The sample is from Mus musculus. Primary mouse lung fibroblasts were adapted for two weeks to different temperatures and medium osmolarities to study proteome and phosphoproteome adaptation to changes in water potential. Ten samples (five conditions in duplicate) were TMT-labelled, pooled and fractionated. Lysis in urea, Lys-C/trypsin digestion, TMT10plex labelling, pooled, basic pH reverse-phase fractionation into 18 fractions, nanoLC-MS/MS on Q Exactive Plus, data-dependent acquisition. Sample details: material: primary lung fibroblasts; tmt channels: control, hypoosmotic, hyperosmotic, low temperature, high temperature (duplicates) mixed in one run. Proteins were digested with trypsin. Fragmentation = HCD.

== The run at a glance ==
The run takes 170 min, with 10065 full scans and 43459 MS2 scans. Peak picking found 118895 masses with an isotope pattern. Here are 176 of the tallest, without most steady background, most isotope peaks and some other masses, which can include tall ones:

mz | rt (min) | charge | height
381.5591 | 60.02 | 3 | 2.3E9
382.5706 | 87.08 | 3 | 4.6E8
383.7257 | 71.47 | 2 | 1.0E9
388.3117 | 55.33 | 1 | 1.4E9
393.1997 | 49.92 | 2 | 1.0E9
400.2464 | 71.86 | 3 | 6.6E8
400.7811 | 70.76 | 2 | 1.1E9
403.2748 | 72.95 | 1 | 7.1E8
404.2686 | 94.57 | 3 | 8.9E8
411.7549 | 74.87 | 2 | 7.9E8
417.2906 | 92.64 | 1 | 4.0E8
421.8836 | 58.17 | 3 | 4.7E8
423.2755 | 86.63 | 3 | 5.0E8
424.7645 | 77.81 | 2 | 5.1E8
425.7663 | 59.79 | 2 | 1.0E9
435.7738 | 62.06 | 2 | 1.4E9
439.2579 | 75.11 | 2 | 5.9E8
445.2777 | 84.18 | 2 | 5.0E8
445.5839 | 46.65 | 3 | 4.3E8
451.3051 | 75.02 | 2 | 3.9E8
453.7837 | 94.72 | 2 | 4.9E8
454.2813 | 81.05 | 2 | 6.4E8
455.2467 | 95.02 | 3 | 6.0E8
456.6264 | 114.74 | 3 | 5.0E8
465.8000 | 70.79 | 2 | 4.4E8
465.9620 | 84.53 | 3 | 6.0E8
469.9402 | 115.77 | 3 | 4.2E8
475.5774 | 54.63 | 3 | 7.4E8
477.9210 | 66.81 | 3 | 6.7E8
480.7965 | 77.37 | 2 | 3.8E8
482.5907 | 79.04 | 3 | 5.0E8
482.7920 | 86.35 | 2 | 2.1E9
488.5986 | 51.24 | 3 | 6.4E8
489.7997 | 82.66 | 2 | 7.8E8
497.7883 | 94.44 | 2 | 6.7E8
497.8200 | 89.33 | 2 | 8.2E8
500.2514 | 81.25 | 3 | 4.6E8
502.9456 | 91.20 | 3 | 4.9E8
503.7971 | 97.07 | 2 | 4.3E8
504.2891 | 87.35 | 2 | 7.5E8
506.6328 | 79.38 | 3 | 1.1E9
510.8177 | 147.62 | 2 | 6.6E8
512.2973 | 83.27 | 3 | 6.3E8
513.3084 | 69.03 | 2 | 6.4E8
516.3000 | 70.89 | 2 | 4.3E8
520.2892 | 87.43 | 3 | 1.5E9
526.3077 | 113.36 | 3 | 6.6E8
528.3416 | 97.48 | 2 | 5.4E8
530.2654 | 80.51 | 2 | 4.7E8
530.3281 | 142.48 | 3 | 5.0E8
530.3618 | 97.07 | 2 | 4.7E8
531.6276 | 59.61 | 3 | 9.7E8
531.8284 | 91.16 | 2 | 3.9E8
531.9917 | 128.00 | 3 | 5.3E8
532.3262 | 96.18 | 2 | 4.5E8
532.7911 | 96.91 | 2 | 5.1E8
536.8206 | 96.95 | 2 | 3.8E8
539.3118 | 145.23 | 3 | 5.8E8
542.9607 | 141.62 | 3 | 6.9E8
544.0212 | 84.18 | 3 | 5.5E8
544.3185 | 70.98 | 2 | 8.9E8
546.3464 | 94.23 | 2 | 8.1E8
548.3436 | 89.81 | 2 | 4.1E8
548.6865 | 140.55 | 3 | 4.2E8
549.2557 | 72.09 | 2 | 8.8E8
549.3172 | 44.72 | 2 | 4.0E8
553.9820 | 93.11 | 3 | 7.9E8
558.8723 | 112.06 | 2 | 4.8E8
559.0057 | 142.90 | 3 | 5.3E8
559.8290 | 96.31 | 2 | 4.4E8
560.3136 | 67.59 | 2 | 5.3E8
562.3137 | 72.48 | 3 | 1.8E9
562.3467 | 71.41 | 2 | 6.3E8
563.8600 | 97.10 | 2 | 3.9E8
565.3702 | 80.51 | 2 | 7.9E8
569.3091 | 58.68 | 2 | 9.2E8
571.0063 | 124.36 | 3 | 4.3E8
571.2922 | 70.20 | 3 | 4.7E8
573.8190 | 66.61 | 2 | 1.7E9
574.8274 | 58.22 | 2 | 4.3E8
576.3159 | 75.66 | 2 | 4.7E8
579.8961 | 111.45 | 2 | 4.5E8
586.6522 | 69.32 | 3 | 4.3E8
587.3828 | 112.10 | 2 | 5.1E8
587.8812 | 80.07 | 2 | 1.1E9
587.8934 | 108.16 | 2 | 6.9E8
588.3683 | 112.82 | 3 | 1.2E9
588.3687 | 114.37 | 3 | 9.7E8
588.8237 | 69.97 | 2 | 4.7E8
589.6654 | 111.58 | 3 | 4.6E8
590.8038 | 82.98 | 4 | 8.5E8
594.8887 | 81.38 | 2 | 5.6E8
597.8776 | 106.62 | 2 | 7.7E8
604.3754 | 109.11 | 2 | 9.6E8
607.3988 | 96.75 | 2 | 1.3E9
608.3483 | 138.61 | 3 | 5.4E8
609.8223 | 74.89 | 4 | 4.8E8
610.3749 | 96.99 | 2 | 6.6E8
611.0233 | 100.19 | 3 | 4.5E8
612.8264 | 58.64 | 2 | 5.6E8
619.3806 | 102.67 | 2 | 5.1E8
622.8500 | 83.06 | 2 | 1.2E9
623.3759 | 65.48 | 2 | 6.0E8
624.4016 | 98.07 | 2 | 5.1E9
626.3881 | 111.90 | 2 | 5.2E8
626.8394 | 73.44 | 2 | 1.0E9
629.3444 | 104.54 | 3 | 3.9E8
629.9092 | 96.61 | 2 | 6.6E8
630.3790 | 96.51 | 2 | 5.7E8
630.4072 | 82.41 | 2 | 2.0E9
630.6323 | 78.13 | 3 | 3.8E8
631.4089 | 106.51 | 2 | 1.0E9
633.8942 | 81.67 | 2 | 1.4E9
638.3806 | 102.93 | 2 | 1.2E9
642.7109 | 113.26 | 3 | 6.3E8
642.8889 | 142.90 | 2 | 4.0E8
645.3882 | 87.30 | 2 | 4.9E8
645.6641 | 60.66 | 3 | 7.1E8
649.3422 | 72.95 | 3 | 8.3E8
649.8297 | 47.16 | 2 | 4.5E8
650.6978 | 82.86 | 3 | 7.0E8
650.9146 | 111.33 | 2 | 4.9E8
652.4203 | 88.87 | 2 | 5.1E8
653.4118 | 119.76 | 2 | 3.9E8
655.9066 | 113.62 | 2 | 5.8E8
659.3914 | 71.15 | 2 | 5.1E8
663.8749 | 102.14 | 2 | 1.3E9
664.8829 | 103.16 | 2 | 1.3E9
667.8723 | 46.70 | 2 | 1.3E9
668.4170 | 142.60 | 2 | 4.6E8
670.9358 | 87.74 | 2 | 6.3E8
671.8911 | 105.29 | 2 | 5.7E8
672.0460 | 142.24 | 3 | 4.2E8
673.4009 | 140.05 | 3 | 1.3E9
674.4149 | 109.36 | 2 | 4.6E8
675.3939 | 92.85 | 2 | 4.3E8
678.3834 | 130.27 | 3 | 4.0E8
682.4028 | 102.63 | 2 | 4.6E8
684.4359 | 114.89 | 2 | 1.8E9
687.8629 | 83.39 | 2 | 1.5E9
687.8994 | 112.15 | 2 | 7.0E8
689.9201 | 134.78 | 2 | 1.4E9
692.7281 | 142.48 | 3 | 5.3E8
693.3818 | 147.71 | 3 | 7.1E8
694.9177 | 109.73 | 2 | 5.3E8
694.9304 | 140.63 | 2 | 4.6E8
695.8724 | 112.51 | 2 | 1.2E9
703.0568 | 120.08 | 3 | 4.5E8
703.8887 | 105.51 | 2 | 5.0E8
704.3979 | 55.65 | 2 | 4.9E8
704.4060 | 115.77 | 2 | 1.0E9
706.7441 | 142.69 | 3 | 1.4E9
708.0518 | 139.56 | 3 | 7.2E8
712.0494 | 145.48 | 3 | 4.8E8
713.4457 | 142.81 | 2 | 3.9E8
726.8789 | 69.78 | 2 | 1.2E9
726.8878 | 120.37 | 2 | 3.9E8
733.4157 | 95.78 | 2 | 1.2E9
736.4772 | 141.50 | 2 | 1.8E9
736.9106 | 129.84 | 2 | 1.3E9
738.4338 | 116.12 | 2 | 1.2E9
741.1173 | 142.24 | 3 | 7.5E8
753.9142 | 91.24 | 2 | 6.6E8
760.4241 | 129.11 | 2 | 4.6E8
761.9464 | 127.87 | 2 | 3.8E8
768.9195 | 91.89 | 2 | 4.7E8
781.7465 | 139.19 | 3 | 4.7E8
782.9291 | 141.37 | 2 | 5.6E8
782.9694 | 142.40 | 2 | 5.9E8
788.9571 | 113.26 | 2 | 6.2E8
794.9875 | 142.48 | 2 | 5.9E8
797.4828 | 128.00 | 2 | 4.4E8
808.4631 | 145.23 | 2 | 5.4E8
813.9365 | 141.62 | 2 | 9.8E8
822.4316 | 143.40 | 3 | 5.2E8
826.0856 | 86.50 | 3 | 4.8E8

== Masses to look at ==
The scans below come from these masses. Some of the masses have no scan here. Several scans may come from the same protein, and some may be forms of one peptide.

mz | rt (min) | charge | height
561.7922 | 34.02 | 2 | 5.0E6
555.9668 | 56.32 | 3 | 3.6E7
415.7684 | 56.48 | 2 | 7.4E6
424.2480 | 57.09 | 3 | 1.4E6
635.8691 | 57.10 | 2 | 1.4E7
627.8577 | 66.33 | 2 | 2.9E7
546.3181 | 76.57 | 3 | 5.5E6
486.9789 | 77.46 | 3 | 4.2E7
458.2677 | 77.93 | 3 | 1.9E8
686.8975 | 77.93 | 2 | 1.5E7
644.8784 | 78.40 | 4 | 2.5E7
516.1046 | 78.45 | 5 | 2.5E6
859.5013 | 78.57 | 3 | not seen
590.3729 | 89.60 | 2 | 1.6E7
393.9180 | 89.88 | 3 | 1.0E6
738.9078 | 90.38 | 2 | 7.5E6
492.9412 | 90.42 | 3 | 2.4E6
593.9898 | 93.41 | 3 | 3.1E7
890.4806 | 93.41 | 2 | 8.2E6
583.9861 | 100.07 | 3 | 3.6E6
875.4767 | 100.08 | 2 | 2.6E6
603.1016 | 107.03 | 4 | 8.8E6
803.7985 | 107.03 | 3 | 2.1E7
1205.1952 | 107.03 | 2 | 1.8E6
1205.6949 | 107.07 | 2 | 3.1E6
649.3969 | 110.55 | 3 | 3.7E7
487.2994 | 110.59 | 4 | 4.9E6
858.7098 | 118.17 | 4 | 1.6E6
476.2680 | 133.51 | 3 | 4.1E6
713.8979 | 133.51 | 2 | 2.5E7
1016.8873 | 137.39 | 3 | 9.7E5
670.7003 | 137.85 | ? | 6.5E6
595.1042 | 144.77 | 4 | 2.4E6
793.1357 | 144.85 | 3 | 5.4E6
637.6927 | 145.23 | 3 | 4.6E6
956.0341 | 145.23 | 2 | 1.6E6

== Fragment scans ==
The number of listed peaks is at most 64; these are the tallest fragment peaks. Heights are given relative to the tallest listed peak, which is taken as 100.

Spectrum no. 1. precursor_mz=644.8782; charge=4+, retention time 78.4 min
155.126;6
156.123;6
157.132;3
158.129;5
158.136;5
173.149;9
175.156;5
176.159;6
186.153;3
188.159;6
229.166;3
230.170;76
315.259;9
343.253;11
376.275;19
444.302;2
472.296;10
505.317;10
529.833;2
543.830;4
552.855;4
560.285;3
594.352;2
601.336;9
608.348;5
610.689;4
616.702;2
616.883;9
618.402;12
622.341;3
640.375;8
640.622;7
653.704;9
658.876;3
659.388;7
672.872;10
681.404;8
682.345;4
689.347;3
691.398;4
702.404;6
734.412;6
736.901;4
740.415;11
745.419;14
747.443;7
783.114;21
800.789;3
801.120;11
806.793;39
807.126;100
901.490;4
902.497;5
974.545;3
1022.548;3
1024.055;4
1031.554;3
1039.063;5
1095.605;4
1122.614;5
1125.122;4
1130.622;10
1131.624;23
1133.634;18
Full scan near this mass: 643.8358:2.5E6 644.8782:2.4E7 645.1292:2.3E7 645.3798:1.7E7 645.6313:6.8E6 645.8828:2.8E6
Putative peptide: [TMT6plex]-IEEQK[TMT6plex]EEQK[TMT6plex]ELEK[TMT6plex] (99%)
From: Cell division cycle and apoptosis regulator protein 1 (Ccar1, Q8CH18)
Matched peaks:
230.170 → whole tag
315.259 → a1
343.253 → b1
376.275 → y1
444.302 → a2
472.296 → b2
505.317 → y2
543.830 → b5²⁺
552.855 → y5²⁺
601.336 → b3
608.348 → b6²⁺
610.689 → b9³⁺
616.702 → y9³⁺
616.883 → y6²⁺
618.402 → y3
640.375 → prec-H2O⁴⁺
640.622 → prec-NH3⁴⁺
653.704 → b10³⁺
659.388 → y10³⁺
672.872 → b7²⁺
681.404 → y7²⁺
691.398 → b11³⁺
702.404 → y11³⁺
734.412 → b12³⁺
736.901 → b8²⁺
745.419 → y12³⁺
747.443 → y4

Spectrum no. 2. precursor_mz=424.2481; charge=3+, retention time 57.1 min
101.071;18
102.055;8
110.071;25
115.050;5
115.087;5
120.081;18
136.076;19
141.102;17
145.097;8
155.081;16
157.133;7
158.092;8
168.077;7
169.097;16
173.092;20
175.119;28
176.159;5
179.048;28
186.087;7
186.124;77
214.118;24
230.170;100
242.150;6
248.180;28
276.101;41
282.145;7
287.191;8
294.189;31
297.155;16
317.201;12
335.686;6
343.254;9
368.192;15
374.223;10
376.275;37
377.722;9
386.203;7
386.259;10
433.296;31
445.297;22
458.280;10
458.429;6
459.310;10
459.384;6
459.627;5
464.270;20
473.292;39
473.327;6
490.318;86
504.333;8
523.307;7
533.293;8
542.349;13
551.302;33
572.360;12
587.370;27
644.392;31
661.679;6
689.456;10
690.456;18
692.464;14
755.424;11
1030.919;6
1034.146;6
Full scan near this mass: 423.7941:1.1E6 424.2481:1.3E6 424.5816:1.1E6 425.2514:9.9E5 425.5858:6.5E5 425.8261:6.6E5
Putative peptide: NVTAIQGPGGK[TMT6plex] (99%)
From: Isocitrate dehydrogenase [NAD] subunit alpha, mitochondrial (Idh3a, Q9D6R2)
Matched peaks:
101.071 → Imm-Q
186.124 → a2
214.118 → b2
230.170 → whole tag
294.189 → y4²⁺
297.155 → b3-H2O
368.192 → b4-H2O
376.275 → y1
386.203 → b4
433.296 → y2
473.292 → y3-NH3
490.318 → y3
587.370 → y4
644.392 → y5
755.424 → y6-NH3

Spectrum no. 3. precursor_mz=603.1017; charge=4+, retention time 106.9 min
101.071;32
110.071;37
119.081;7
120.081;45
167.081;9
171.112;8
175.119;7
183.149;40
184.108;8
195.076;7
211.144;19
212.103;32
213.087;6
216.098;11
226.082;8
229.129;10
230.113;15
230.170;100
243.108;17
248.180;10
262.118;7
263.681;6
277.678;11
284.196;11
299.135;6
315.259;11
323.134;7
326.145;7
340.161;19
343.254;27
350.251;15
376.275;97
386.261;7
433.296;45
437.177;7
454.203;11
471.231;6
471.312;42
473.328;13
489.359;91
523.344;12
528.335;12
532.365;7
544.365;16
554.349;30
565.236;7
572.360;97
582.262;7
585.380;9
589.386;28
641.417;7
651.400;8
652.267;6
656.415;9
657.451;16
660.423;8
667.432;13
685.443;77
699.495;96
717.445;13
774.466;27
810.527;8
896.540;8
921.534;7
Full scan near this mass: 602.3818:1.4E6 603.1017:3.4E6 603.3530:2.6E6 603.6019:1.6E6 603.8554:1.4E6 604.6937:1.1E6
Putative peptide: [TMT6plex]-IQTLPNQNQSQTQPLLK[TMT6plex] (99%)
From: Cell division cycle and apoptosis regulator protein 1 (Ccar1, Q8CH18)
Matched peaks:
101.071 → Imm-Q
183.149 → internal LP-CO
184.108 → internal PN-CO
211.144 → internal LP
212.103 → internal PN
216.098 → internal QS
230.113 → internal QT
230.170 → whole tag
243.108 → internal NQ
315.259 → a1
340.161 → internal PNQ
343.254 → b1
350.251 → y4²⁺
376.275 → y1
454.203 → internal PNQN
471.312 → b2
489.359 → y2
544.365 → a3
554.349 → b3-H2O
572.360 → b3
582.262 → internal PNQNQ
657.451 → a4
667.432 → b4-H2O
685.443 → b4
699.495 → y4
810.527 → y5-NH3
896.540 → b6

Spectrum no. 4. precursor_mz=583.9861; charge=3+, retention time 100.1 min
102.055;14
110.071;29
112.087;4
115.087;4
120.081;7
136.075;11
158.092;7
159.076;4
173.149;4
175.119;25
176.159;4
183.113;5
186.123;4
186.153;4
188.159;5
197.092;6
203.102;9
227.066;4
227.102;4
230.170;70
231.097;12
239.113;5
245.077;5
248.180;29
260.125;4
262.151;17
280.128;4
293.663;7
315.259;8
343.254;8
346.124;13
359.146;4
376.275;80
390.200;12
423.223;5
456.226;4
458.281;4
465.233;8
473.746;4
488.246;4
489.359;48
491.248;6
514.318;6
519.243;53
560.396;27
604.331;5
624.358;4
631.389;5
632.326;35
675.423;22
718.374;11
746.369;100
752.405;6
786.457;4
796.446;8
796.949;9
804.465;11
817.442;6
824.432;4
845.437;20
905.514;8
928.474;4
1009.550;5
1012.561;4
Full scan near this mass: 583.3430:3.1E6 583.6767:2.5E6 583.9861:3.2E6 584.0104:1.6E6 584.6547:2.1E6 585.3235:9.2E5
Putative peptide: [TMT6plex]-C[Carbamidomethyl]ELNVTEDALK[TMT6plex] (99%)
From: ATP-dependent clpX-like chaperone, mitochondrial (Clpx, Q9JHS4)
Matched peaks:
102.055 → Imm-E
203.102 → internal TE-CO
227.066 → internal ED-H2O
230.170 → whole tag
231.097 → internal TE
245.077 → internal ED
346.124 → internal TED
376.275 → y1
390.200 → b1
489.359 → y2
491.248 → a2
519.243 → b2
560.396 → y3
604.331 → a3
632.326 → b3
675.423 → y4
718.374 → a4
746.369 → b4
786.457 → y5-H2O
804.465 → y5
817.442 → a5
845.437 → b5
905.514 → y6
928.474 → b6-H2O

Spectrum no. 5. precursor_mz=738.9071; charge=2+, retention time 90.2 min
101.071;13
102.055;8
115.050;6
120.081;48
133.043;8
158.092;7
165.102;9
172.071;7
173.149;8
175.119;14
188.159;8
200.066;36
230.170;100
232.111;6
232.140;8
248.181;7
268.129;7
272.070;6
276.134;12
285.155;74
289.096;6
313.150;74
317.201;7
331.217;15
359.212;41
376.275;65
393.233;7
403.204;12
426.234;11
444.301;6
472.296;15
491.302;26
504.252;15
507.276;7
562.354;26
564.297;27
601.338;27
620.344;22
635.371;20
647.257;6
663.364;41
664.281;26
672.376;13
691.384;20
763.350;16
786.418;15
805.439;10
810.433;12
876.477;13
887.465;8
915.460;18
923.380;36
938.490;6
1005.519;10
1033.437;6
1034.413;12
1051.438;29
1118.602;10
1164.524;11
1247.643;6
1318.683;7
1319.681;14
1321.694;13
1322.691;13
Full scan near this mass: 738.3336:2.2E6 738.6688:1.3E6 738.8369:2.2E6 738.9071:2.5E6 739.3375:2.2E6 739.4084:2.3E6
Putative peptide: [TMT6plex]-EIEANEWK[TMT6plex] (99%)
From: Transforming acidic coiled-coil-containing protein 1 (Tacc1, Q6Y685)
Matched peaks:
102.055 → Imm-E
230.170 → whole tag
331.217 → a1
359.212 → b1
376.275 → y1
444.301 → a2
472.296 → b2
562.354 → y2
601.338 → b3
672.376 → b4
786.418 → b5
805.439 → y4
876.477 → y5
887.465 → a6
915.460 → b6
1005.519 → y6
1118.602 → y7

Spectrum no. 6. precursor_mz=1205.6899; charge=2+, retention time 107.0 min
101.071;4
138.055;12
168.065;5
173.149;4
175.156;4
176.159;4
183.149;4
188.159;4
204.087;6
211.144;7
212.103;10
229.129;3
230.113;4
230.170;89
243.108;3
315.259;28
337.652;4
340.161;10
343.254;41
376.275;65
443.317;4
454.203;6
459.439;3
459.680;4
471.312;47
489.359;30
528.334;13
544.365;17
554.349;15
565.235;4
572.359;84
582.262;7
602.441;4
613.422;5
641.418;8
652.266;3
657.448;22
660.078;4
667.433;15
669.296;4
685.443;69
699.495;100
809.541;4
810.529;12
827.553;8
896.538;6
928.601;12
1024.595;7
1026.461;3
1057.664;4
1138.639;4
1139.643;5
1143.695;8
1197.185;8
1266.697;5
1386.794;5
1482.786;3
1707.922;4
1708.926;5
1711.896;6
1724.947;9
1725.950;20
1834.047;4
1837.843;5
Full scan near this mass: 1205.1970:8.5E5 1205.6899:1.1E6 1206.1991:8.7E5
Putative peptide: [TMT6plex]-IQTLPNQNQSQ[Deamidated]TQPLLK[TMT6plex] (45%); alternatively [TMT6plex]-IQTLPNQNQ[Deamidated]SQTQPLLK[TMT6plex] (30%); alternatively [TMT6plex]-IQTLPNQN[Deamidated]QSQTQPLLK[TMT6plex] (10%); alternatively [TMT6plex]-IQTLPNQNQSQTQPLLK[TMT6plex] picked at isotope +1 (10%)
From: Cell division cycle and apoptosis regulator protein 1 (Ccar1, Q8CH18)
Matched peaks for the first candidate:
101.071 → Imm-Q
183.149 → internal LP-CO
211.144 → internal LP
212.103 → internal PN
230.113 → internal QT
230.170 → whole tag
243.108 → internal NQ
315.259 → a1
340.161 → internal PNQ
343.254 → b1
376.275 → y1
443.317 → a2
454.203 → internal PNQN
471.312 → b2
489.359 → y2
544.365 → a3
554.349 → b3-H2O
572.359 → b3
582.262 → internal PNQNQ
602.441 → y3
657.448 → a4
667.433 → b4-H2O
669.296 → internal PNQNQS
685.443 → b4
699.495 → y4
810.529 → y5-NH3
827.553 → y5
896.538 → b6
928.601 → y6
1024.595 → b7
1138.639 → b8
1139.643 → b8+i
1266.697 → b9
1707.922 → y13-H2O
1708.926 → y13-H2O+i

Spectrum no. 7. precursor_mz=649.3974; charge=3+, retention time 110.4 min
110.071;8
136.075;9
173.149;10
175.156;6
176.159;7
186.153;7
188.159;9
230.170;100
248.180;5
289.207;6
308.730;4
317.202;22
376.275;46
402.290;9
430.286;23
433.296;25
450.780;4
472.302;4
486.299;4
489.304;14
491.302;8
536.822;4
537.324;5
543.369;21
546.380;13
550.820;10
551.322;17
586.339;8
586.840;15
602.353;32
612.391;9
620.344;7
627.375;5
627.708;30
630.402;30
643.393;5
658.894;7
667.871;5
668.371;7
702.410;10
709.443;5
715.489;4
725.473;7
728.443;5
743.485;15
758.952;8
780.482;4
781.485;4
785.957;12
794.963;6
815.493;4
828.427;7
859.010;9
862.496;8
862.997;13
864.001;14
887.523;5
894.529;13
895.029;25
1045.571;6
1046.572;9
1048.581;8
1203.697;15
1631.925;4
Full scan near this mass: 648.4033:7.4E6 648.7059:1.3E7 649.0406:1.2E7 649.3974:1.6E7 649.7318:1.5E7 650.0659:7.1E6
Putative peptide: [TMT6plex]-SLLSLPEK[TMT6plex]EDK[TMT6plex] (99%)
From: Cell division cycle and apoptosis regulator protein 1 (Ccar1, Q8CH18)
Matched peaks:
230.170 → whole tag
289.207 → a1
317.202 → b1
376.275 → y1
402.290 → a2
430.286 → b2
489.304 → y4²⁺
491.302 → y2
543.369 → b3
602.353 → y6²⁺
612.391 → b4-H2O
620.344 → y3
630.402 → b4
643.393 → prec-H2O³⁺
658.894 → y7²⁺
702.410 → y8²⁺
715.489 → a5
725.473 → b5-H2O
728.443 → b9²⁺
743.485 → b5
758.952 → y9²⁺
785.957 → b10²⁺
815.493 → y10²⁺
828.427 → internal PEK[TMT6plex]ED
1203.697 → y6

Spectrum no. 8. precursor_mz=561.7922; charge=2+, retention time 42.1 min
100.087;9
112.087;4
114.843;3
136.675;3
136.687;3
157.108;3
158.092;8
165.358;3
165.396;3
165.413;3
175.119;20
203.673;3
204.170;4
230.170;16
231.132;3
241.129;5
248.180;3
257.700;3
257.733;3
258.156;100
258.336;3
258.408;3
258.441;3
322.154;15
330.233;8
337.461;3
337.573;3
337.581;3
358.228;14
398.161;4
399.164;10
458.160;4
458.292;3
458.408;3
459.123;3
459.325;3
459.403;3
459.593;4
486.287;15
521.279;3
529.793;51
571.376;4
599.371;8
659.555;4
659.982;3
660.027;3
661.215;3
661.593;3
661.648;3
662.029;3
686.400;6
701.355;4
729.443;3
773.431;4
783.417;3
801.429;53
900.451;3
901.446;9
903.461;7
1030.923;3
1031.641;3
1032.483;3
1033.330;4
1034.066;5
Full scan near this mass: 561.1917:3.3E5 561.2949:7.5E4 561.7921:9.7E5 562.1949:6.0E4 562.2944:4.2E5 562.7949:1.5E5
Putative peptide: [TMT6plex]-QQLSDM[Oxidation]R (99%)
From: Ribosome-binding protein 1 (Rrbp1, Q99PL5)
Matched peaks:
112.087 → Imm-R-NH3
157.108 → y1-H2O
158.092 → y1-NH3
175.119 → y1
230.170 → whole tag
258.156 → y2-CH4SO
322.154 → y2
330.233 → a1
358.228 → b1
458.292 → a2
486.287 → b2
529.793 → prec-CH4SO²⁺
571.376 → a3
599.371 → b3
686.400 → b4
701.355 → y6-CH4SO
773.431 → a5
783.417 → b5-H2O
801.429 → b5

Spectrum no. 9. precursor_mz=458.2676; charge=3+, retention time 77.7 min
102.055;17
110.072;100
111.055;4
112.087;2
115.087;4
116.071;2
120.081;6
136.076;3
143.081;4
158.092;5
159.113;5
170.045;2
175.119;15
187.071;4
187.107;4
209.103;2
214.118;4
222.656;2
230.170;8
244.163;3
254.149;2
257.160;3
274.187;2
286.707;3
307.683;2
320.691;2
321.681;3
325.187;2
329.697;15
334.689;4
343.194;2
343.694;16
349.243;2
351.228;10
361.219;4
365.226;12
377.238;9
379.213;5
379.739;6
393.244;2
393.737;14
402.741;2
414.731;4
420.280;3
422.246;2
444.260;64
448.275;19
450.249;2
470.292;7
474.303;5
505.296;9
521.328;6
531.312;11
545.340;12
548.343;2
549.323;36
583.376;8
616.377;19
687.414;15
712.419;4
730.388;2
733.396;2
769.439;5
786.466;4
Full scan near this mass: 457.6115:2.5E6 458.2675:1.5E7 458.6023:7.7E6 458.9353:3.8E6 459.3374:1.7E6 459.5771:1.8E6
Putative peptide: [TMT6plex]-FATHAAALSVR (99%)
From: Splicing factor, proline- and glutamine-rich (Sfpq, Q8VIJ6)
Matched peaks:
110.072 → Imm-H
112.087 → Imm-R-NH3
115.087 → internal AA-CO
120.081 → Imm-F
143.081 → internal AA
158.092 → y1-NH3
159.113 → internal SV-CO
175.119 → y1
187.107 → internal SV
209.103 → internal HA
214.118 → internal AAA
230.170 → whole tag
257.160 → y2-NH3
274.187 → y2
334.689 → b4-H2O²⁺
343.194 → internal AALS
343.694 → b4²⁺
349.243 → a1
361.219 → y3
377.238 → b1
379.213 → b5²⁺
414.731 → b6²⁺
420.280 → a2
448.275 → b2
450.249 → b7²⁺
474.303 → y4
521.328 → a3
531.312 → b3-H2O
545.340 → y5
549.323 → b3
616.377 → y6
687.414 → y7

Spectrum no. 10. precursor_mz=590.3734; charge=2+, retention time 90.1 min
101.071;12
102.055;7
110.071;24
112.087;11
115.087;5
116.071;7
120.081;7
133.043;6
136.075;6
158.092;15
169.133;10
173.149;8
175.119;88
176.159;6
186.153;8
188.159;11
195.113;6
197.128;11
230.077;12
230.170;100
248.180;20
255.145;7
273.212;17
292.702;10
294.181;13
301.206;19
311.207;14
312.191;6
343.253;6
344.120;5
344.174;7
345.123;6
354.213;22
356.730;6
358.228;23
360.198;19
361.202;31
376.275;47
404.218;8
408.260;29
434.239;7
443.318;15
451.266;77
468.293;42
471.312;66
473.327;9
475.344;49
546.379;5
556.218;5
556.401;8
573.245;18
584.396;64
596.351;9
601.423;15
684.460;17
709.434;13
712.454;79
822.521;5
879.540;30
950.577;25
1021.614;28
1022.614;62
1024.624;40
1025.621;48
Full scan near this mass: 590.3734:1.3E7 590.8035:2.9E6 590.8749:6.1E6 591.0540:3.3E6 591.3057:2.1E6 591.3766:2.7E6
Putative peptide: [TMT6plex]-AGLLQPPVR (99%)
From: Cell division cycle and apoptosis regulator protein 1 (Ccar1, Q8CH18)
Matched peaks:
101.071 → Imm-Q
112.087 → Imm-R-NH3
158.092 → y1-NH3
169.133 → internal PV-CO
175.119 → y1
195.113 → internal PP
197.128 → internal PV
230.170 → whole tag
273.212 → a1
294.181 → internal PPV
301.206 → b1
354.213 → y3-NH3
358.228 → b2
443.318 → a3
451.266 → y4-NH3
468.293 → y4
471.312 → b3
556.401 → a4
584.396 → b4
596.351 → y5
684.460 → a5
709.434 → y6
712.454 → b5
822.521 → y7
879.540 → y8

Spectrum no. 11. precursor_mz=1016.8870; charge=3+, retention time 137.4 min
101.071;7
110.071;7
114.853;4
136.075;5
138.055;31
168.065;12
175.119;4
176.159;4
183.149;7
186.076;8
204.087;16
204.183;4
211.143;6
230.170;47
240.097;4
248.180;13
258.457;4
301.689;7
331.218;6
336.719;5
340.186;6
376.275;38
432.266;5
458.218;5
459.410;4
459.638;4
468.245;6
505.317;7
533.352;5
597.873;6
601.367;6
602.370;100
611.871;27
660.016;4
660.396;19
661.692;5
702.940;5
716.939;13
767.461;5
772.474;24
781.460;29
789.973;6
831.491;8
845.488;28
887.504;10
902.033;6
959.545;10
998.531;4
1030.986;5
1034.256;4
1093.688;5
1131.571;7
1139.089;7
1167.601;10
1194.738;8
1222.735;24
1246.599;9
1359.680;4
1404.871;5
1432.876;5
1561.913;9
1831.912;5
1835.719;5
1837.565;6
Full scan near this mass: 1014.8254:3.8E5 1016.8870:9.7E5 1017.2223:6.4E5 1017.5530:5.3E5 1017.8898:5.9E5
Putative peptide: [TMT6plex]-TTPRPVIVEPLEQLDDEDGLPEK[TMT6plex] (98%)
From: Splicing factor, proline- and glutamine-rich (Sfpq, Q8VIJ6)
Matched peaks:
101.071 → Imm-Q
183.149 → internal PL-CO
211.143 → internal PL
230.170 → whole tag
301.689 → y3²⁺
331.218 → b1
340.186 → internal EPL
376.275 → y1
432.266 → b2
468.245 → internal PLEQ
505.317 → y2
602.370 → y3
611.871 → b9²⁺
660.396 → b10²⁺
716.939 → b11²⁺
772.474 → y5
781.460 → b12²⁺
845.488 → b13²⁺
887.504 → y6
902.033 → b14²⁺
959.545 → b15²⁺
998.531 → y7-H2O
1093.688 → b8
1131.571 → y8
1139.089 → b18²⁺
1167.601 → b19²⁺
1194.738 → a9
1222.735 → b9
1246.599 → y9
1359.680 → y10
1404.871 → a11
1432.876 → b11
1561.913 → b12

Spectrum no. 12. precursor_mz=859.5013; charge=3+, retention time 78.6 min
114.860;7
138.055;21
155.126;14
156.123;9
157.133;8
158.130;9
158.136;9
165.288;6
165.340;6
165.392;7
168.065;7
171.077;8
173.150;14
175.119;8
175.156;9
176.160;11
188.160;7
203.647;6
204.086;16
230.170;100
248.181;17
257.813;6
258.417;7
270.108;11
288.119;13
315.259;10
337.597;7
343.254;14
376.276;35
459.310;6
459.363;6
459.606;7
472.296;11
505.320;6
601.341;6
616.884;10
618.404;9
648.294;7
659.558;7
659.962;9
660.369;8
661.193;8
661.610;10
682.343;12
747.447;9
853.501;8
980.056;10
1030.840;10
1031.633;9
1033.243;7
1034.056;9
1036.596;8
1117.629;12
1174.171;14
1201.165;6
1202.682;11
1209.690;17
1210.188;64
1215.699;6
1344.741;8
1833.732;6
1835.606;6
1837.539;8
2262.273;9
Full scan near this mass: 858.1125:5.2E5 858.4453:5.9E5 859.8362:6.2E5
Same neutral mass as scan 1, in a different charge state and at about the same time. The peaks in common include that scan's b1, b2, b3, y1, y2, y3, y4 and y6²⁺.
Putative peptide: [TMT6plex]-IEEQK[TMT6plex]EEQK[TMT6plex]ELEK[TMT6plex] (99%)
From: Cell division cycle and apoptosis regulator protein 1 (Ccar1, Q8CH18)
Matched peaks:
230.170 → whole tag
315.259 → a1
343.254 → b1
376.276 → y1
472.296 → b2
505.320 → y2
601.341 → b3
616.884 → y6²⁺
618.404 → y3
747.447 → y4
853.501 → prec-H2O³⁺
980.056 → b10²⁺
1036.596 → b11²⁺
1117.629 → y12²⁺
1215.699 → b6
1344.741 → b7

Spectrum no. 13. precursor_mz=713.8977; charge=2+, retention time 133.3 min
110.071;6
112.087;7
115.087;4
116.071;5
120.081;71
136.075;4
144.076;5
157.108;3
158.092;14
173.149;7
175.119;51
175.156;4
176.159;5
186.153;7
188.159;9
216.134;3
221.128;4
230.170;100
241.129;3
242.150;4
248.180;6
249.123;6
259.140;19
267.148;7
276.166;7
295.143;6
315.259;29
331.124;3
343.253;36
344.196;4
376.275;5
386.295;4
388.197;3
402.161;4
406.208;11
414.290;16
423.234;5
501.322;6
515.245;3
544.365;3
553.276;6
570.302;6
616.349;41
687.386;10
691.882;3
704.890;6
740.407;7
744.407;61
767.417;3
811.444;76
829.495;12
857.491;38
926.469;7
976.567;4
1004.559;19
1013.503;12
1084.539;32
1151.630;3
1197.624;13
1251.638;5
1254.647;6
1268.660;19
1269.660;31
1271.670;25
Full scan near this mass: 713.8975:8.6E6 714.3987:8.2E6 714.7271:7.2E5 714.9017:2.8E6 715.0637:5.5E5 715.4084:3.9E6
Putative peptide: [TMT6plex]-LASDAGIFFTR (99%)
From: Endophilin-B2 (Sh3glb2, Q8R3V5)
Matched peaks:
112.087 → Imm-R-NH3
120.081 → Imm-F
157.108 → y1-H2O
158.092 → y1-NH3
175.119 → y1
221.128 → internal FT-CO
230.170 → whole tag
242.150 → internal AGI
249.123 → internal FT
259.140 → y2-NH3
267.148 → internal FF-CO
276.166 → y2
295.143 → internal FF
315.259 → a1
331.124 → internal SDAG
343.253 → b1
386.295 → a2
406.208 → y3-NH3
414.290 → b2
423.234 → y3
501.322 → b3
553.276 → y4-NH3
570.302 → y4
616.349 → b4
687.386 → b5
704.890 → prec-H2O²⁺
740.407 → y6
744.407 → b6
811.444 → y7
829.495 → a7
857.491 → b7
926.469 → y8
976.567 → a8
1004.559 → b8
1013.503 → y9
1084.539 → y10
1151.630 → b9

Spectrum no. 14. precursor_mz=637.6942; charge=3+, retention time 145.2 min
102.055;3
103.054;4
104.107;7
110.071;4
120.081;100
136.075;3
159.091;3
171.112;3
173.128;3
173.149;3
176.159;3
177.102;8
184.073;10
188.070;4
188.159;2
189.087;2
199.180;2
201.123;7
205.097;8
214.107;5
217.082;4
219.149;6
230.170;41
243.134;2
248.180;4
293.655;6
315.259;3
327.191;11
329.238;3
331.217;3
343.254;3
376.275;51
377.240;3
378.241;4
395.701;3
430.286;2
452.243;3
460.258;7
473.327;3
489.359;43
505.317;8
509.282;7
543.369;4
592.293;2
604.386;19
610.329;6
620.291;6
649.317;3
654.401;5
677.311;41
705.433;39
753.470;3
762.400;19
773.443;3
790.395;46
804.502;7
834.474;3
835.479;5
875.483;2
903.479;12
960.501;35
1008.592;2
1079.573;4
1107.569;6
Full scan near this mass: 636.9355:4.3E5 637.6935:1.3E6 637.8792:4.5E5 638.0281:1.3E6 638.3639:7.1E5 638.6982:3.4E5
Putative peptide: [TMT6plex]-TEC[Carbamidomethyl]GLLGFVTDLK[TMT6plex] (99%)
From: Plasma membrane calcium-transporting ATPase 4 (Atp2b4, Q6Q477)
Matched peaks:
102.055 → Imm-E
120.081 → Imm-F
171.112 → internal GL
173.128 → internal VT-CO
177.102 → internal GF-CO
189.087 → internal TD-CO
201.123 → internal VT
205.097 → internal GF
217.082 → internal TD
230.170 → whole tag
331.217 → b1
376.275 → y1
460.258 → b2
489.359 → y2
592.293 → a3
604.386 → y3
620.291 → b3
649.317 → a4
677.311 → b4
705.433 → y4
762.400 → a5
790.395 → b5
804.502 → y5
875.483 → a6
903.479 → b6
960.501 → b7
1008.592 → y7
1079.573 → a8
1107.569 → b8

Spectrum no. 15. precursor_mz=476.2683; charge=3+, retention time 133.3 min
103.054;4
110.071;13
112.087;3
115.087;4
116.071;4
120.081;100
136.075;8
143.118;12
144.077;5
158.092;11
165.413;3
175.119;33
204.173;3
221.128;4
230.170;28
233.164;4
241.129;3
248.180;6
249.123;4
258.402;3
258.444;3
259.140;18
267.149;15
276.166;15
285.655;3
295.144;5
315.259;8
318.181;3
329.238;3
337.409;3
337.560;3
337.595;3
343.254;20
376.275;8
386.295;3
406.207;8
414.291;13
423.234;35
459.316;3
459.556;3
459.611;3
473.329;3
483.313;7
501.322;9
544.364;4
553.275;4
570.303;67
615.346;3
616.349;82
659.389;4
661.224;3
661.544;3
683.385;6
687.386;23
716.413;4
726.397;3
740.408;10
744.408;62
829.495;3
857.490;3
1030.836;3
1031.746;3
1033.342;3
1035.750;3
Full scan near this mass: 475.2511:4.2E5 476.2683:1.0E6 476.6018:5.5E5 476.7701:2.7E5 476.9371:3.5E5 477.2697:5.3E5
Same neutral mass as scan 13, in a different charge state and at about the same time. Shared peaks include that scan's b5, b6, b7, y1, y2, y3, y4 and y6.
Putative peptide: [TMT6plex]-LASDAGIFFTR (99%)
From: Endophilin-B2 (Sh3glb2, Q8R3V5)
Matched peaks:
112.087 → Imm-R-NH3
120.081 → Imm-F
158.092 → y1-NH3
175.119 → y1
221.128 → internal FT-CO
230.170 → whole tag
249.123 → internal FT
259.140 → y2-NH3
267.149 → internal FF-CO
276.166 → y2
285.655 → y4²⁺
295.144 → internal FF
315.259 → a1
318.181 → internal GIF
343.254 → b1
386.295 → a2
406.207 → y3-NH3
414.291 → b2
423.234 → y3
473.329 → a3
483.313 → b3-H2O
501.322 → b3
553.275 → y4-NH3
570.303 → y4
616.349 → b4
659.389 → a5
683.385 → y5
687.386 → b5
716.413 → a6
726.397 → b6-H2O
740.408 → y6
744.408 → b6
829.495 → a7
857.490 → b7

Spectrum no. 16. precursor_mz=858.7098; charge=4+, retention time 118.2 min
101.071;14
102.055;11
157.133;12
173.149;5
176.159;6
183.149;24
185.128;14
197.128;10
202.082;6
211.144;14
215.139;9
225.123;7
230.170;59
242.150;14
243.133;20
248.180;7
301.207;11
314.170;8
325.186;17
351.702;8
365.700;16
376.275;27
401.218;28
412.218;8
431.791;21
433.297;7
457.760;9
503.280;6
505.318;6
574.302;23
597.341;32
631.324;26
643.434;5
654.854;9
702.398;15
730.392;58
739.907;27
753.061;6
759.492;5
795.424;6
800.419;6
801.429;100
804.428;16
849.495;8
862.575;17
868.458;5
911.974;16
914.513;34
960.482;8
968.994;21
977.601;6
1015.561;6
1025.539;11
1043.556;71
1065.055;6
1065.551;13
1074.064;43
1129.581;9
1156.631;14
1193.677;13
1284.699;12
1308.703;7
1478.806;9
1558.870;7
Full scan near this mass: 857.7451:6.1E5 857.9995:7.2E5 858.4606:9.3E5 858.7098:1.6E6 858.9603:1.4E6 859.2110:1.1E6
Putative peptide: [TMT6plex]-TQDGVALEIQPLNSQEGLDSEDK[TMT6plex]EK[TMT6plex] picked at isotope +1 (99%)
From: Plasma membrane calcium-transporting ATPase 4 (Atp2b4, Q6Q477)
Matched peaks:
101.071 → Imm-Q
102.055 → Imm-E
157.133 → internal AL-CO
183.149 → internal PL-CO
185.128 → internal AL
202.082 → internal NS
211.144 → internal PL
215.139 → internal LE-CO
225.123 → internal LE-H2O
230.170 → whole tag
242.150 → internal IQ
243.133 → internal LE
314.170 → internal ALE
325.186 → internal PLN
376.275 → y1
412.218 → internal PLNS
431.791 → y3²⁺
505.318 → y2
574.302 → b3
597.341 → y6²⁺
631.324 → b4
654.854 → y7²⁺
702.398 → y8-H2O²⁺
730.392 → b5
739.907 → y9²⁺
795.424 → y10-H2O²⁺
801.429 → b6
804.428 → y10²⁺
862.575 → y3
868.458 → y11²⁺
911.974 → y12²⁺
914.513 → b7
960.482 → y13-NH3²⁺
968.994 → y13²⁺
977.601 → y4
1015.561 → a8
1025.539 → y14²⁺
1043.556 → b8
1065.055 → y15-H2O²⁺
1065.551 → y15-NH3²⁺
1074.064 → y15²⁺
1129.581 → y16-NH3²⁺
1156.631 → b9
1193.677 → y6
1284.699 → b10
1308.703 → y7
1478.806 → y9

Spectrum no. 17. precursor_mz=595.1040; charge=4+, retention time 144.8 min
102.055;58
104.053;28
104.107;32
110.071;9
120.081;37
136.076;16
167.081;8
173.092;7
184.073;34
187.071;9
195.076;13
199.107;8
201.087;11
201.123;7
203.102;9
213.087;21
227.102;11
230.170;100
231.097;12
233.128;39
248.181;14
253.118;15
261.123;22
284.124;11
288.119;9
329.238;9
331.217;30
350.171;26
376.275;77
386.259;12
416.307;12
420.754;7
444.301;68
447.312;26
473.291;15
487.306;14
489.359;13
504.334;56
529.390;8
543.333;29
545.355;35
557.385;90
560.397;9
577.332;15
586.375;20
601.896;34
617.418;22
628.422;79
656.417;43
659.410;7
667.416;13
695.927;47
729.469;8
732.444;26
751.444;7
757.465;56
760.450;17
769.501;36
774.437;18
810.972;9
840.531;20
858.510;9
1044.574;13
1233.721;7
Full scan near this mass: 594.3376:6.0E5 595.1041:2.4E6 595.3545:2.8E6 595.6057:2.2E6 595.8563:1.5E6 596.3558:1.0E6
Putative peptide: [TMT6plex]-TILAETEGMLK[TMT6plex]DLQK[TMT6plex] (99%)
From: Ribosome-binding protein 1 (Rrbp1, Q99PL5)
Matched peaks:
102.055 → Imm-E
104.053 → Imm-M
173.092 → internal AE-CO
187.071 → internal EG
201.087 → internal AE
203.102 → internal ET-CO
213.087 → internal ET-H2O
230.170 → whole tag
231.097 → internal ET
288.119 → internal TEG
331.217 → b1
376.275 → y1
416.307 → a2
444.301 → b2
473.291 → internal K[TMT6plex]D
487.306 → y2-NH3
504.334 → y2
529.390 → a3
545.355 → y5²⁺
557.385 → b3
586.375 → internal LK[TMT6plex]D
601.896 → y6²⁺
617.418 → y3
628.422 → b4
659.410 → internal GMLK[TMT6plex]
667.416 → y7²⁺
695.927 → y8²⁺
729.469 → a5
732.444 → y4
751.444 → y9-H2O²⁺
757.465 → b5
760.450 → y9²⁺
810.972 → y10²⁺
858.510 → b6
1044.574 → b8

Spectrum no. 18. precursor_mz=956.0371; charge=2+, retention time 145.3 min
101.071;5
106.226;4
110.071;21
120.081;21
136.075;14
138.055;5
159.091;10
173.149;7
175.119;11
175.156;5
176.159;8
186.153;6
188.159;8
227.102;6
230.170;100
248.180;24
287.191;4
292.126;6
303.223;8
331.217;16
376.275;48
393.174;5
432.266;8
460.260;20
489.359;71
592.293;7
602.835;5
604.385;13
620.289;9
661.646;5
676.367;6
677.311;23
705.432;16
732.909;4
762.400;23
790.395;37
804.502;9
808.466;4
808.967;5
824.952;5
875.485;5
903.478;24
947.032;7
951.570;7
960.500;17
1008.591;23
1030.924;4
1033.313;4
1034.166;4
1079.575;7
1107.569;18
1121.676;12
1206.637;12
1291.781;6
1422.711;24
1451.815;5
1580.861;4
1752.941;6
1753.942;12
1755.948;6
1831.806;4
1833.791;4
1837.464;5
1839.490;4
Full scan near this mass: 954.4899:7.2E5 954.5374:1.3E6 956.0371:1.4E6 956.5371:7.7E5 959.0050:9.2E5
Same neutral mass as scan 14, at another charge and at about the same time. The peaks in common include that scan's b7, b8, y1, y2, y3, y4, y5 and y7.
Putative peptide: [TMT6plex]-TEC[Carbamidomethyl]GLLGFVTDLK[TMT6plex] (99%)
From: Plasma membrane calcium-transporting ATPase 4 (Atp2b4, Q6Q477)
Matched peaks:
120.081 → Imm-F
230.170 → whole tag
303.223 → a1
331.217 → b1
376.275 → y1
432.266 → a2
460.260 → b2
489.359 → y2
592.293 → a3
604.385 → y3
620.289 → b3
677.311 → b4
705.432 → y4
762.400 → a5
790.395 → b5
804.502 → y5
875.485 → a6
903.478 → b6
947.032 → prec-H2O²⁺
951.570 → y6
960.500 → b7
1008.591 → y7
1079.575 → a8
1107.569 → b8
1121.676 → y8
1206.637 → b9
1291.781 → y10
1422.711 → b11
1451.815 → y11
1580.861 → y12

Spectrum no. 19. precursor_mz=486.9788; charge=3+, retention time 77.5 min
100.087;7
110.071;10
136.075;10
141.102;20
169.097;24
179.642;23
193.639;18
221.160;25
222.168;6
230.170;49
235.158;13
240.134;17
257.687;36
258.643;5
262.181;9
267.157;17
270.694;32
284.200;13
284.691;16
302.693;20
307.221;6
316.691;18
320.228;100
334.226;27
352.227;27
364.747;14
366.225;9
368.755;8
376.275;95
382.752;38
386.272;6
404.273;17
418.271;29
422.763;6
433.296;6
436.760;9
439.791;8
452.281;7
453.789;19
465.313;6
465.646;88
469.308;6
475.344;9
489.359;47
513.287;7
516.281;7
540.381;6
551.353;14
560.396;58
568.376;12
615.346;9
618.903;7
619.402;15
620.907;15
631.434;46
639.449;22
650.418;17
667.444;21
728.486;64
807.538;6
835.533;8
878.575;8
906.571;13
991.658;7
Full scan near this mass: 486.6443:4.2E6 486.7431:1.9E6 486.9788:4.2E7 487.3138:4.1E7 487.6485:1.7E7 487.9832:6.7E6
Putative peptide: [TMT6plex]-RM[Oxidation]VVPAALK[TMT6plex] (99%)
From: Large ribosomal subunit protein uL13 (Rpl13a, P19253)
Matched peaks:
193.639 → b1²⁺
230.170 → whole tag
240.134 → internal PAA
258.643 → b2-NH3²⁺
267.157 → b2²⁺
316.691 → b3²⁺
364.747 → y5²⁺
366.225 → b4²⁺
376.275 → y1
386.272 → b1
465.646 → prec-CH4SO³⁺
469.308 → b2-CH4SO
489.359 → y2
516.281 → b2-NH3
560.396 → y3
568.376 → b3-CH4SO
615.346 → b3-NH3
631.434 → y4
667.444 → b4-CH4SO
728.486 → y5
835.533 → b6-CH4SO
906.571 → b7-CH4SO

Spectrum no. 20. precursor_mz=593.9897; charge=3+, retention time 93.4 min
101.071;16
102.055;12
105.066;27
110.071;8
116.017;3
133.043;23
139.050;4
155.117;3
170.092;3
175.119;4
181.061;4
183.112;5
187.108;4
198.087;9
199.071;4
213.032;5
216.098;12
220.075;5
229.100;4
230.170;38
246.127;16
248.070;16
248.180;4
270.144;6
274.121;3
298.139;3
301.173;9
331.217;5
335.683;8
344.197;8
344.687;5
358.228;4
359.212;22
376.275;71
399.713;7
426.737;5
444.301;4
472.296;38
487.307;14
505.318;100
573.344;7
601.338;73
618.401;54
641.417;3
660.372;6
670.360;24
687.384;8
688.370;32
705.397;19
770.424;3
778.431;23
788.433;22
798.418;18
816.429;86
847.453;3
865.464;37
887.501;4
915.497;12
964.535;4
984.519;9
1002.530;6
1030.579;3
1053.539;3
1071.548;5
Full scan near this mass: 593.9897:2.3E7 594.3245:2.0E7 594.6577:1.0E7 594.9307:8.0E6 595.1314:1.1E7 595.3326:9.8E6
Putative peptide: [TMT6plex]-ELESQVSC[Carbamidomethyl]LEK[TMT6plex] (99%)
From: Ribosome-binding protein 1 (Rrbp1, Q99PL5)
Matched peaks:
101.071 → Imm-Q
102.055 → Imm-E
133.043 → Imm-C(cam)
187.108 → internal VS
198.087 → internal SQ-H2O
216.098 → internal SQ
220.075 → internal SC[Carbamidomethyl]-CO
230.170 → whole tag
246.127 → internal C[Carbamidomethyl]L-CO
248.070 → internal SC[Carbamidomethyl]
274.121 → internal C[Carbamidomethyl]L
331.217 → a1
359.212 → b1
376.275 → y1
444.301 → a2
472.296 → b2
487.307 → y2-H2O
505.318 → y2
573.344 → a3
601.338 → b3
618.401 → y3
660.372 → a4
670.360 → b4-H2O
688.370 → b4
778.431 → y4
788.433 → a5
798.418 → b5-H2O
816.429 → b5
847.453 → y5-H2O
865.464 → y5
887.501 → a6
915.497 → b6
964.535 → y6
984.519 → b7-H2O
1002.530 → b7

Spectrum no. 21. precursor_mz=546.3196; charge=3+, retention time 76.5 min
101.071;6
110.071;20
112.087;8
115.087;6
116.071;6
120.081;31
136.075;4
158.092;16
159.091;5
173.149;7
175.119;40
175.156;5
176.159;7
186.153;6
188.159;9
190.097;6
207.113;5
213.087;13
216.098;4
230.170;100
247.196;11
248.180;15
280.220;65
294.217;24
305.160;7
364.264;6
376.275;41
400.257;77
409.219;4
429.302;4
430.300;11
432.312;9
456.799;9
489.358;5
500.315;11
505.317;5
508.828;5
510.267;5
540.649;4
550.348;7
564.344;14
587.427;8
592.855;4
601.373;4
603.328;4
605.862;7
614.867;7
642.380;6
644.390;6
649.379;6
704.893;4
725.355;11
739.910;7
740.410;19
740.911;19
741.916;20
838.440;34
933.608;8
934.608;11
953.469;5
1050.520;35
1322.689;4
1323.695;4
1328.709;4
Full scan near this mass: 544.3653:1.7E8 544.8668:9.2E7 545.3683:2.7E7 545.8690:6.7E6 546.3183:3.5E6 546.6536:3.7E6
Putative peptide: [TMT6plex]-K[TMT6plex]PDISQTSFR (99%)
From: RING-type E3 ubiquitin-protein ligase PPIL2 (Ppil2, Q9D787)
Matched peaks:
101.071 → Imm-Q
112.087 → Imm-R-NH3
120.081 → Imm-F
158.092 → y1-NH3
175.119 → y1
213.087 → internal PD
216.098 → internal SQ
230.170 → whole tag
294.217 → b1²⁺
305.160 → y2-NH3
400.257 → b3²⁺
409.219 → y3
456.799 → b4²⁺
500.315 → b5²⁺
510.267 → y4
564.344 → b6²⁺
587.427 → b1
605.862 → b7-H2O²⁺
614.867 → b7²⁺
649.379 → b8-H2O²⁺
725.355 → y6
838.440 → y7
953.469 → y8
1050.520 → y9

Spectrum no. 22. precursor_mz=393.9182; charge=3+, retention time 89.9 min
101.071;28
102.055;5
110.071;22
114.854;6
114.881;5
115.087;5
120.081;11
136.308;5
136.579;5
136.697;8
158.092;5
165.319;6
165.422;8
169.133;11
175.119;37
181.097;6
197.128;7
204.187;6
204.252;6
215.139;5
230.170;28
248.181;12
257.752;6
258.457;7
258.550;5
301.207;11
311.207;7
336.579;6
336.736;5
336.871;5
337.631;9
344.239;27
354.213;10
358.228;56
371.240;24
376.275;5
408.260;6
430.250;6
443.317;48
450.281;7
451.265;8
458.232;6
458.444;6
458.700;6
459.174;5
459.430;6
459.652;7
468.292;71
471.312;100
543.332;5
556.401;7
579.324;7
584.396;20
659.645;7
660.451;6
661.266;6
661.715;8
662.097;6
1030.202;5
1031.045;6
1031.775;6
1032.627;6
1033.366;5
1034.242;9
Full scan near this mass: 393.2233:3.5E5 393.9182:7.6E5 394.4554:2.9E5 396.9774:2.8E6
The same neutral mass as scan 10, at another charge and at about the same time. The peaks in common include scan 10's b1, b2, b3, b4, y1 and y4.
Putative peptide: [TMT6plex]-AGLLQPPVR (99%)
From: Cell division cycle and apoptosis regulator protein 1 (Ccar1, Q8CH18)
Matched peaks:
101.071 → Imm-Q
158.092 → y1-NH3
169.133 → internal PV-CO
175.119 → y1
197.128 → internal PV
230.170 → whole tag
301.207 → b1
354.213 → y3-NH3
358.228 → b2
371.240 → y3
443.317 → a3
450.281 → y4-H2O
451.265 → y4-NH3
468.292 → y4
471.312 → b3
556.401 → a4
579.324 → y5-NH3
584.396 → b4

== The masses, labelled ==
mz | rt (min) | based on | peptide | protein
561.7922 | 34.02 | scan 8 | [TMT6plex]-QQLSDM[Oxidation]R | Rrbp1
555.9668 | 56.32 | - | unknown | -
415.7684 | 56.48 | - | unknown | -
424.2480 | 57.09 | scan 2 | NVTAIQGPGGK[TMT6plex] | Idh3a
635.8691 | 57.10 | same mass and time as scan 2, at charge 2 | NVTAIQGPGGK[TMT6plex] | Idh3a
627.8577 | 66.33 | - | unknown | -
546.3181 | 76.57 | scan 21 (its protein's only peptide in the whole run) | [TMT6plex]-K[TMT6plex]PDISQTSFR | Ppil2 (rests on one peptide)
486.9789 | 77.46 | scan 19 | [TMT6plex]-RM[Oxidation]VVPAALK[TMT6plex] | Rpl13a
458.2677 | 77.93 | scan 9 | [TMT6plex]-FATHAAALSVR | Sfpq
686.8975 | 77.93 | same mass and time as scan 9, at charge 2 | [TMT6plex]-FATHAAALSVR | Sfpq
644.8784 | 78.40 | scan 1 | [TMT6plex]-IEEQK[TMT6plex]EEQK[TMT6plex]ELEK[TMT6plex] | Ccar1
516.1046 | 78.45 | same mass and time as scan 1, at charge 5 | [TMT6plex]-IEEQK[TMT6plex]EEQK[TMT6plex]ELEK[TMT6plex] | Ccar1
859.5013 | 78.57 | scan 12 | [TMT6plex]-IEEQK[TMT6plex]EEQK[TMT6plex]ELEK[TMT6plex] | Ccar1
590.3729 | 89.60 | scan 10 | [TMT6plex]-AGLLQPPVR | Ccar1
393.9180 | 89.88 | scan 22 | [TMT6plex]-AGLLQPPVR | Ccar1
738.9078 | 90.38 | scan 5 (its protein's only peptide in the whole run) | [TMT6plex]-EIEANEWK[TMT6plex] | Tacc1 (rests on one peptide)
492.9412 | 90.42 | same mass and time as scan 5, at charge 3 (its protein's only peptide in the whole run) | [TMT6plex]-EIEANEWK[TMT6plex] | Tacc1 (rests on one peptide)
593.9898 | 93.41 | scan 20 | [TMT6plex]-ELESQVSC[Carbamidomethyl]LEK[TMT6plex] | Rrbp1
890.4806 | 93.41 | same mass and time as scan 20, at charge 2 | [TMT6plex]-ELESQVSC[Carbamidomethyl]LEK[TMT6plex] | Rrbp1
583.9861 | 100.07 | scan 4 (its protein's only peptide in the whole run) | [TMT6plex]-C[Carbamidomethyl]ELNVTEDALK[TMT6plex] | Clpx (rests on one peptide)
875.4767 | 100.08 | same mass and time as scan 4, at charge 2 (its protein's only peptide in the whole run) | [TMT6plex]-C[Carbamidomethyl]ELNVTEDALK[TMT6plex] | Clpx (rests on one peptide)
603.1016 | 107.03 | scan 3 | [TMT6plex]-IQTLPNQNQSQTQPLLK[TMT6plex] | Ccar1
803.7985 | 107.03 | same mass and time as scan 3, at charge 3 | [TMT6plex]-IQTLPNQNQSQTQPLLK[TMT6plex] | Ccar1
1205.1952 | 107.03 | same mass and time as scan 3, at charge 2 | [TMT6plex]-IQTLPNQNQSQTQPLLK[TMT6plex] | Ccar1
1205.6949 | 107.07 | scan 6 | [TMT6plex]-IQTLPNQNQSQ[Deamidated]TQPLLK[TMT6plex] (modification uncertain) | Ccar1
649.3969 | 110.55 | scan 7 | [TMT6plex]-SLLSLPEK[TMT6plex]EDK[TMT6plex] | Ccar1
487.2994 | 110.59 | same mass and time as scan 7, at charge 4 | [TMT6plex]-SLLSLPEK[TMT6plex]EDK[TMT6plex] | Ccar1
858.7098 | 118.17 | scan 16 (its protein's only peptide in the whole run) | [TMT6plex]-TQDGVALEIQPLNSQEGLDSEDK[TMT6plex]EK[TMT6plex] picked at isotope +1 | Atp2b4 (rests on one peptide)
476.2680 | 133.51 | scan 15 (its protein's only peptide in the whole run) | [TMT6plex]-LASDAGIFFTR | Sh3glb2 (rests on one peptide)
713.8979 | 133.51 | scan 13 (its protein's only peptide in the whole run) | [TMT6plex]-LASDAGIFFTR | Sh3glb2 (rests on one peptide)
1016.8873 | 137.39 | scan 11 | [TMT6plex]-TTPRPVIVEPLEQLDDEDGLPEK[TMT6plex] | Sfpq
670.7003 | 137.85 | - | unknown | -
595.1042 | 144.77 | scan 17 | [TMT6plex]-TILAETEGMLK[TMT6plex]DLQK[TMT6plex] | Rrbp1
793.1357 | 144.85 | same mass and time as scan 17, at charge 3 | [TMT6plex]-TILAETEGMLK[TMT6plex]DLQK[TMT6plex] | Rrbp1
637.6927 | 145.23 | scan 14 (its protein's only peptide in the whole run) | [TMT6plex]-TEC[Carbamidomethyl]GLLGFVTDLK[TMT6plex] | Atp2b4 (rests on one peptide)
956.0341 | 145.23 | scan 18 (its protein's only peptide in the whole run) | [TMT6plex]-TEC[Carbamidomethyl]GLLGFVTDLK[TMT6plex] | Atp2b4 (rests on one peptide)

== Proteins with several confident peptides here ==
- Scans 1, 3, 6, 7, 10, 12 and 22: 4 peptides of Cell division cycle and apoptosis regulator protein 1 (Ccar1, Q8CH18). These scans cover residues 202-218, 273-281, 669-681 and 786-796 of its 1146 residues.
- Scans 8, 17 and 20: 3 peptides of Ribosome-binding protein 1 (Rrbp1, Q99PL5). These scans cover residues 1191-1201, 1332-1346 and 1455-1461 of its 1605 residues.
- Scans 9 and 11: 2 peptides of Splicing factor, proline- and glutamine-rich (Sfpq, Q8VIJ6). These scans cover residues 358-368 and 432-454 of its 699 residues.
- Scans 14, 16 and 18: 2 peptides of Plasma membrane calcium-transporting ATPase 4 (Atp2b4, Q6Q477). These scans cover residues 316-340 and 536-548 of its 1205 residues.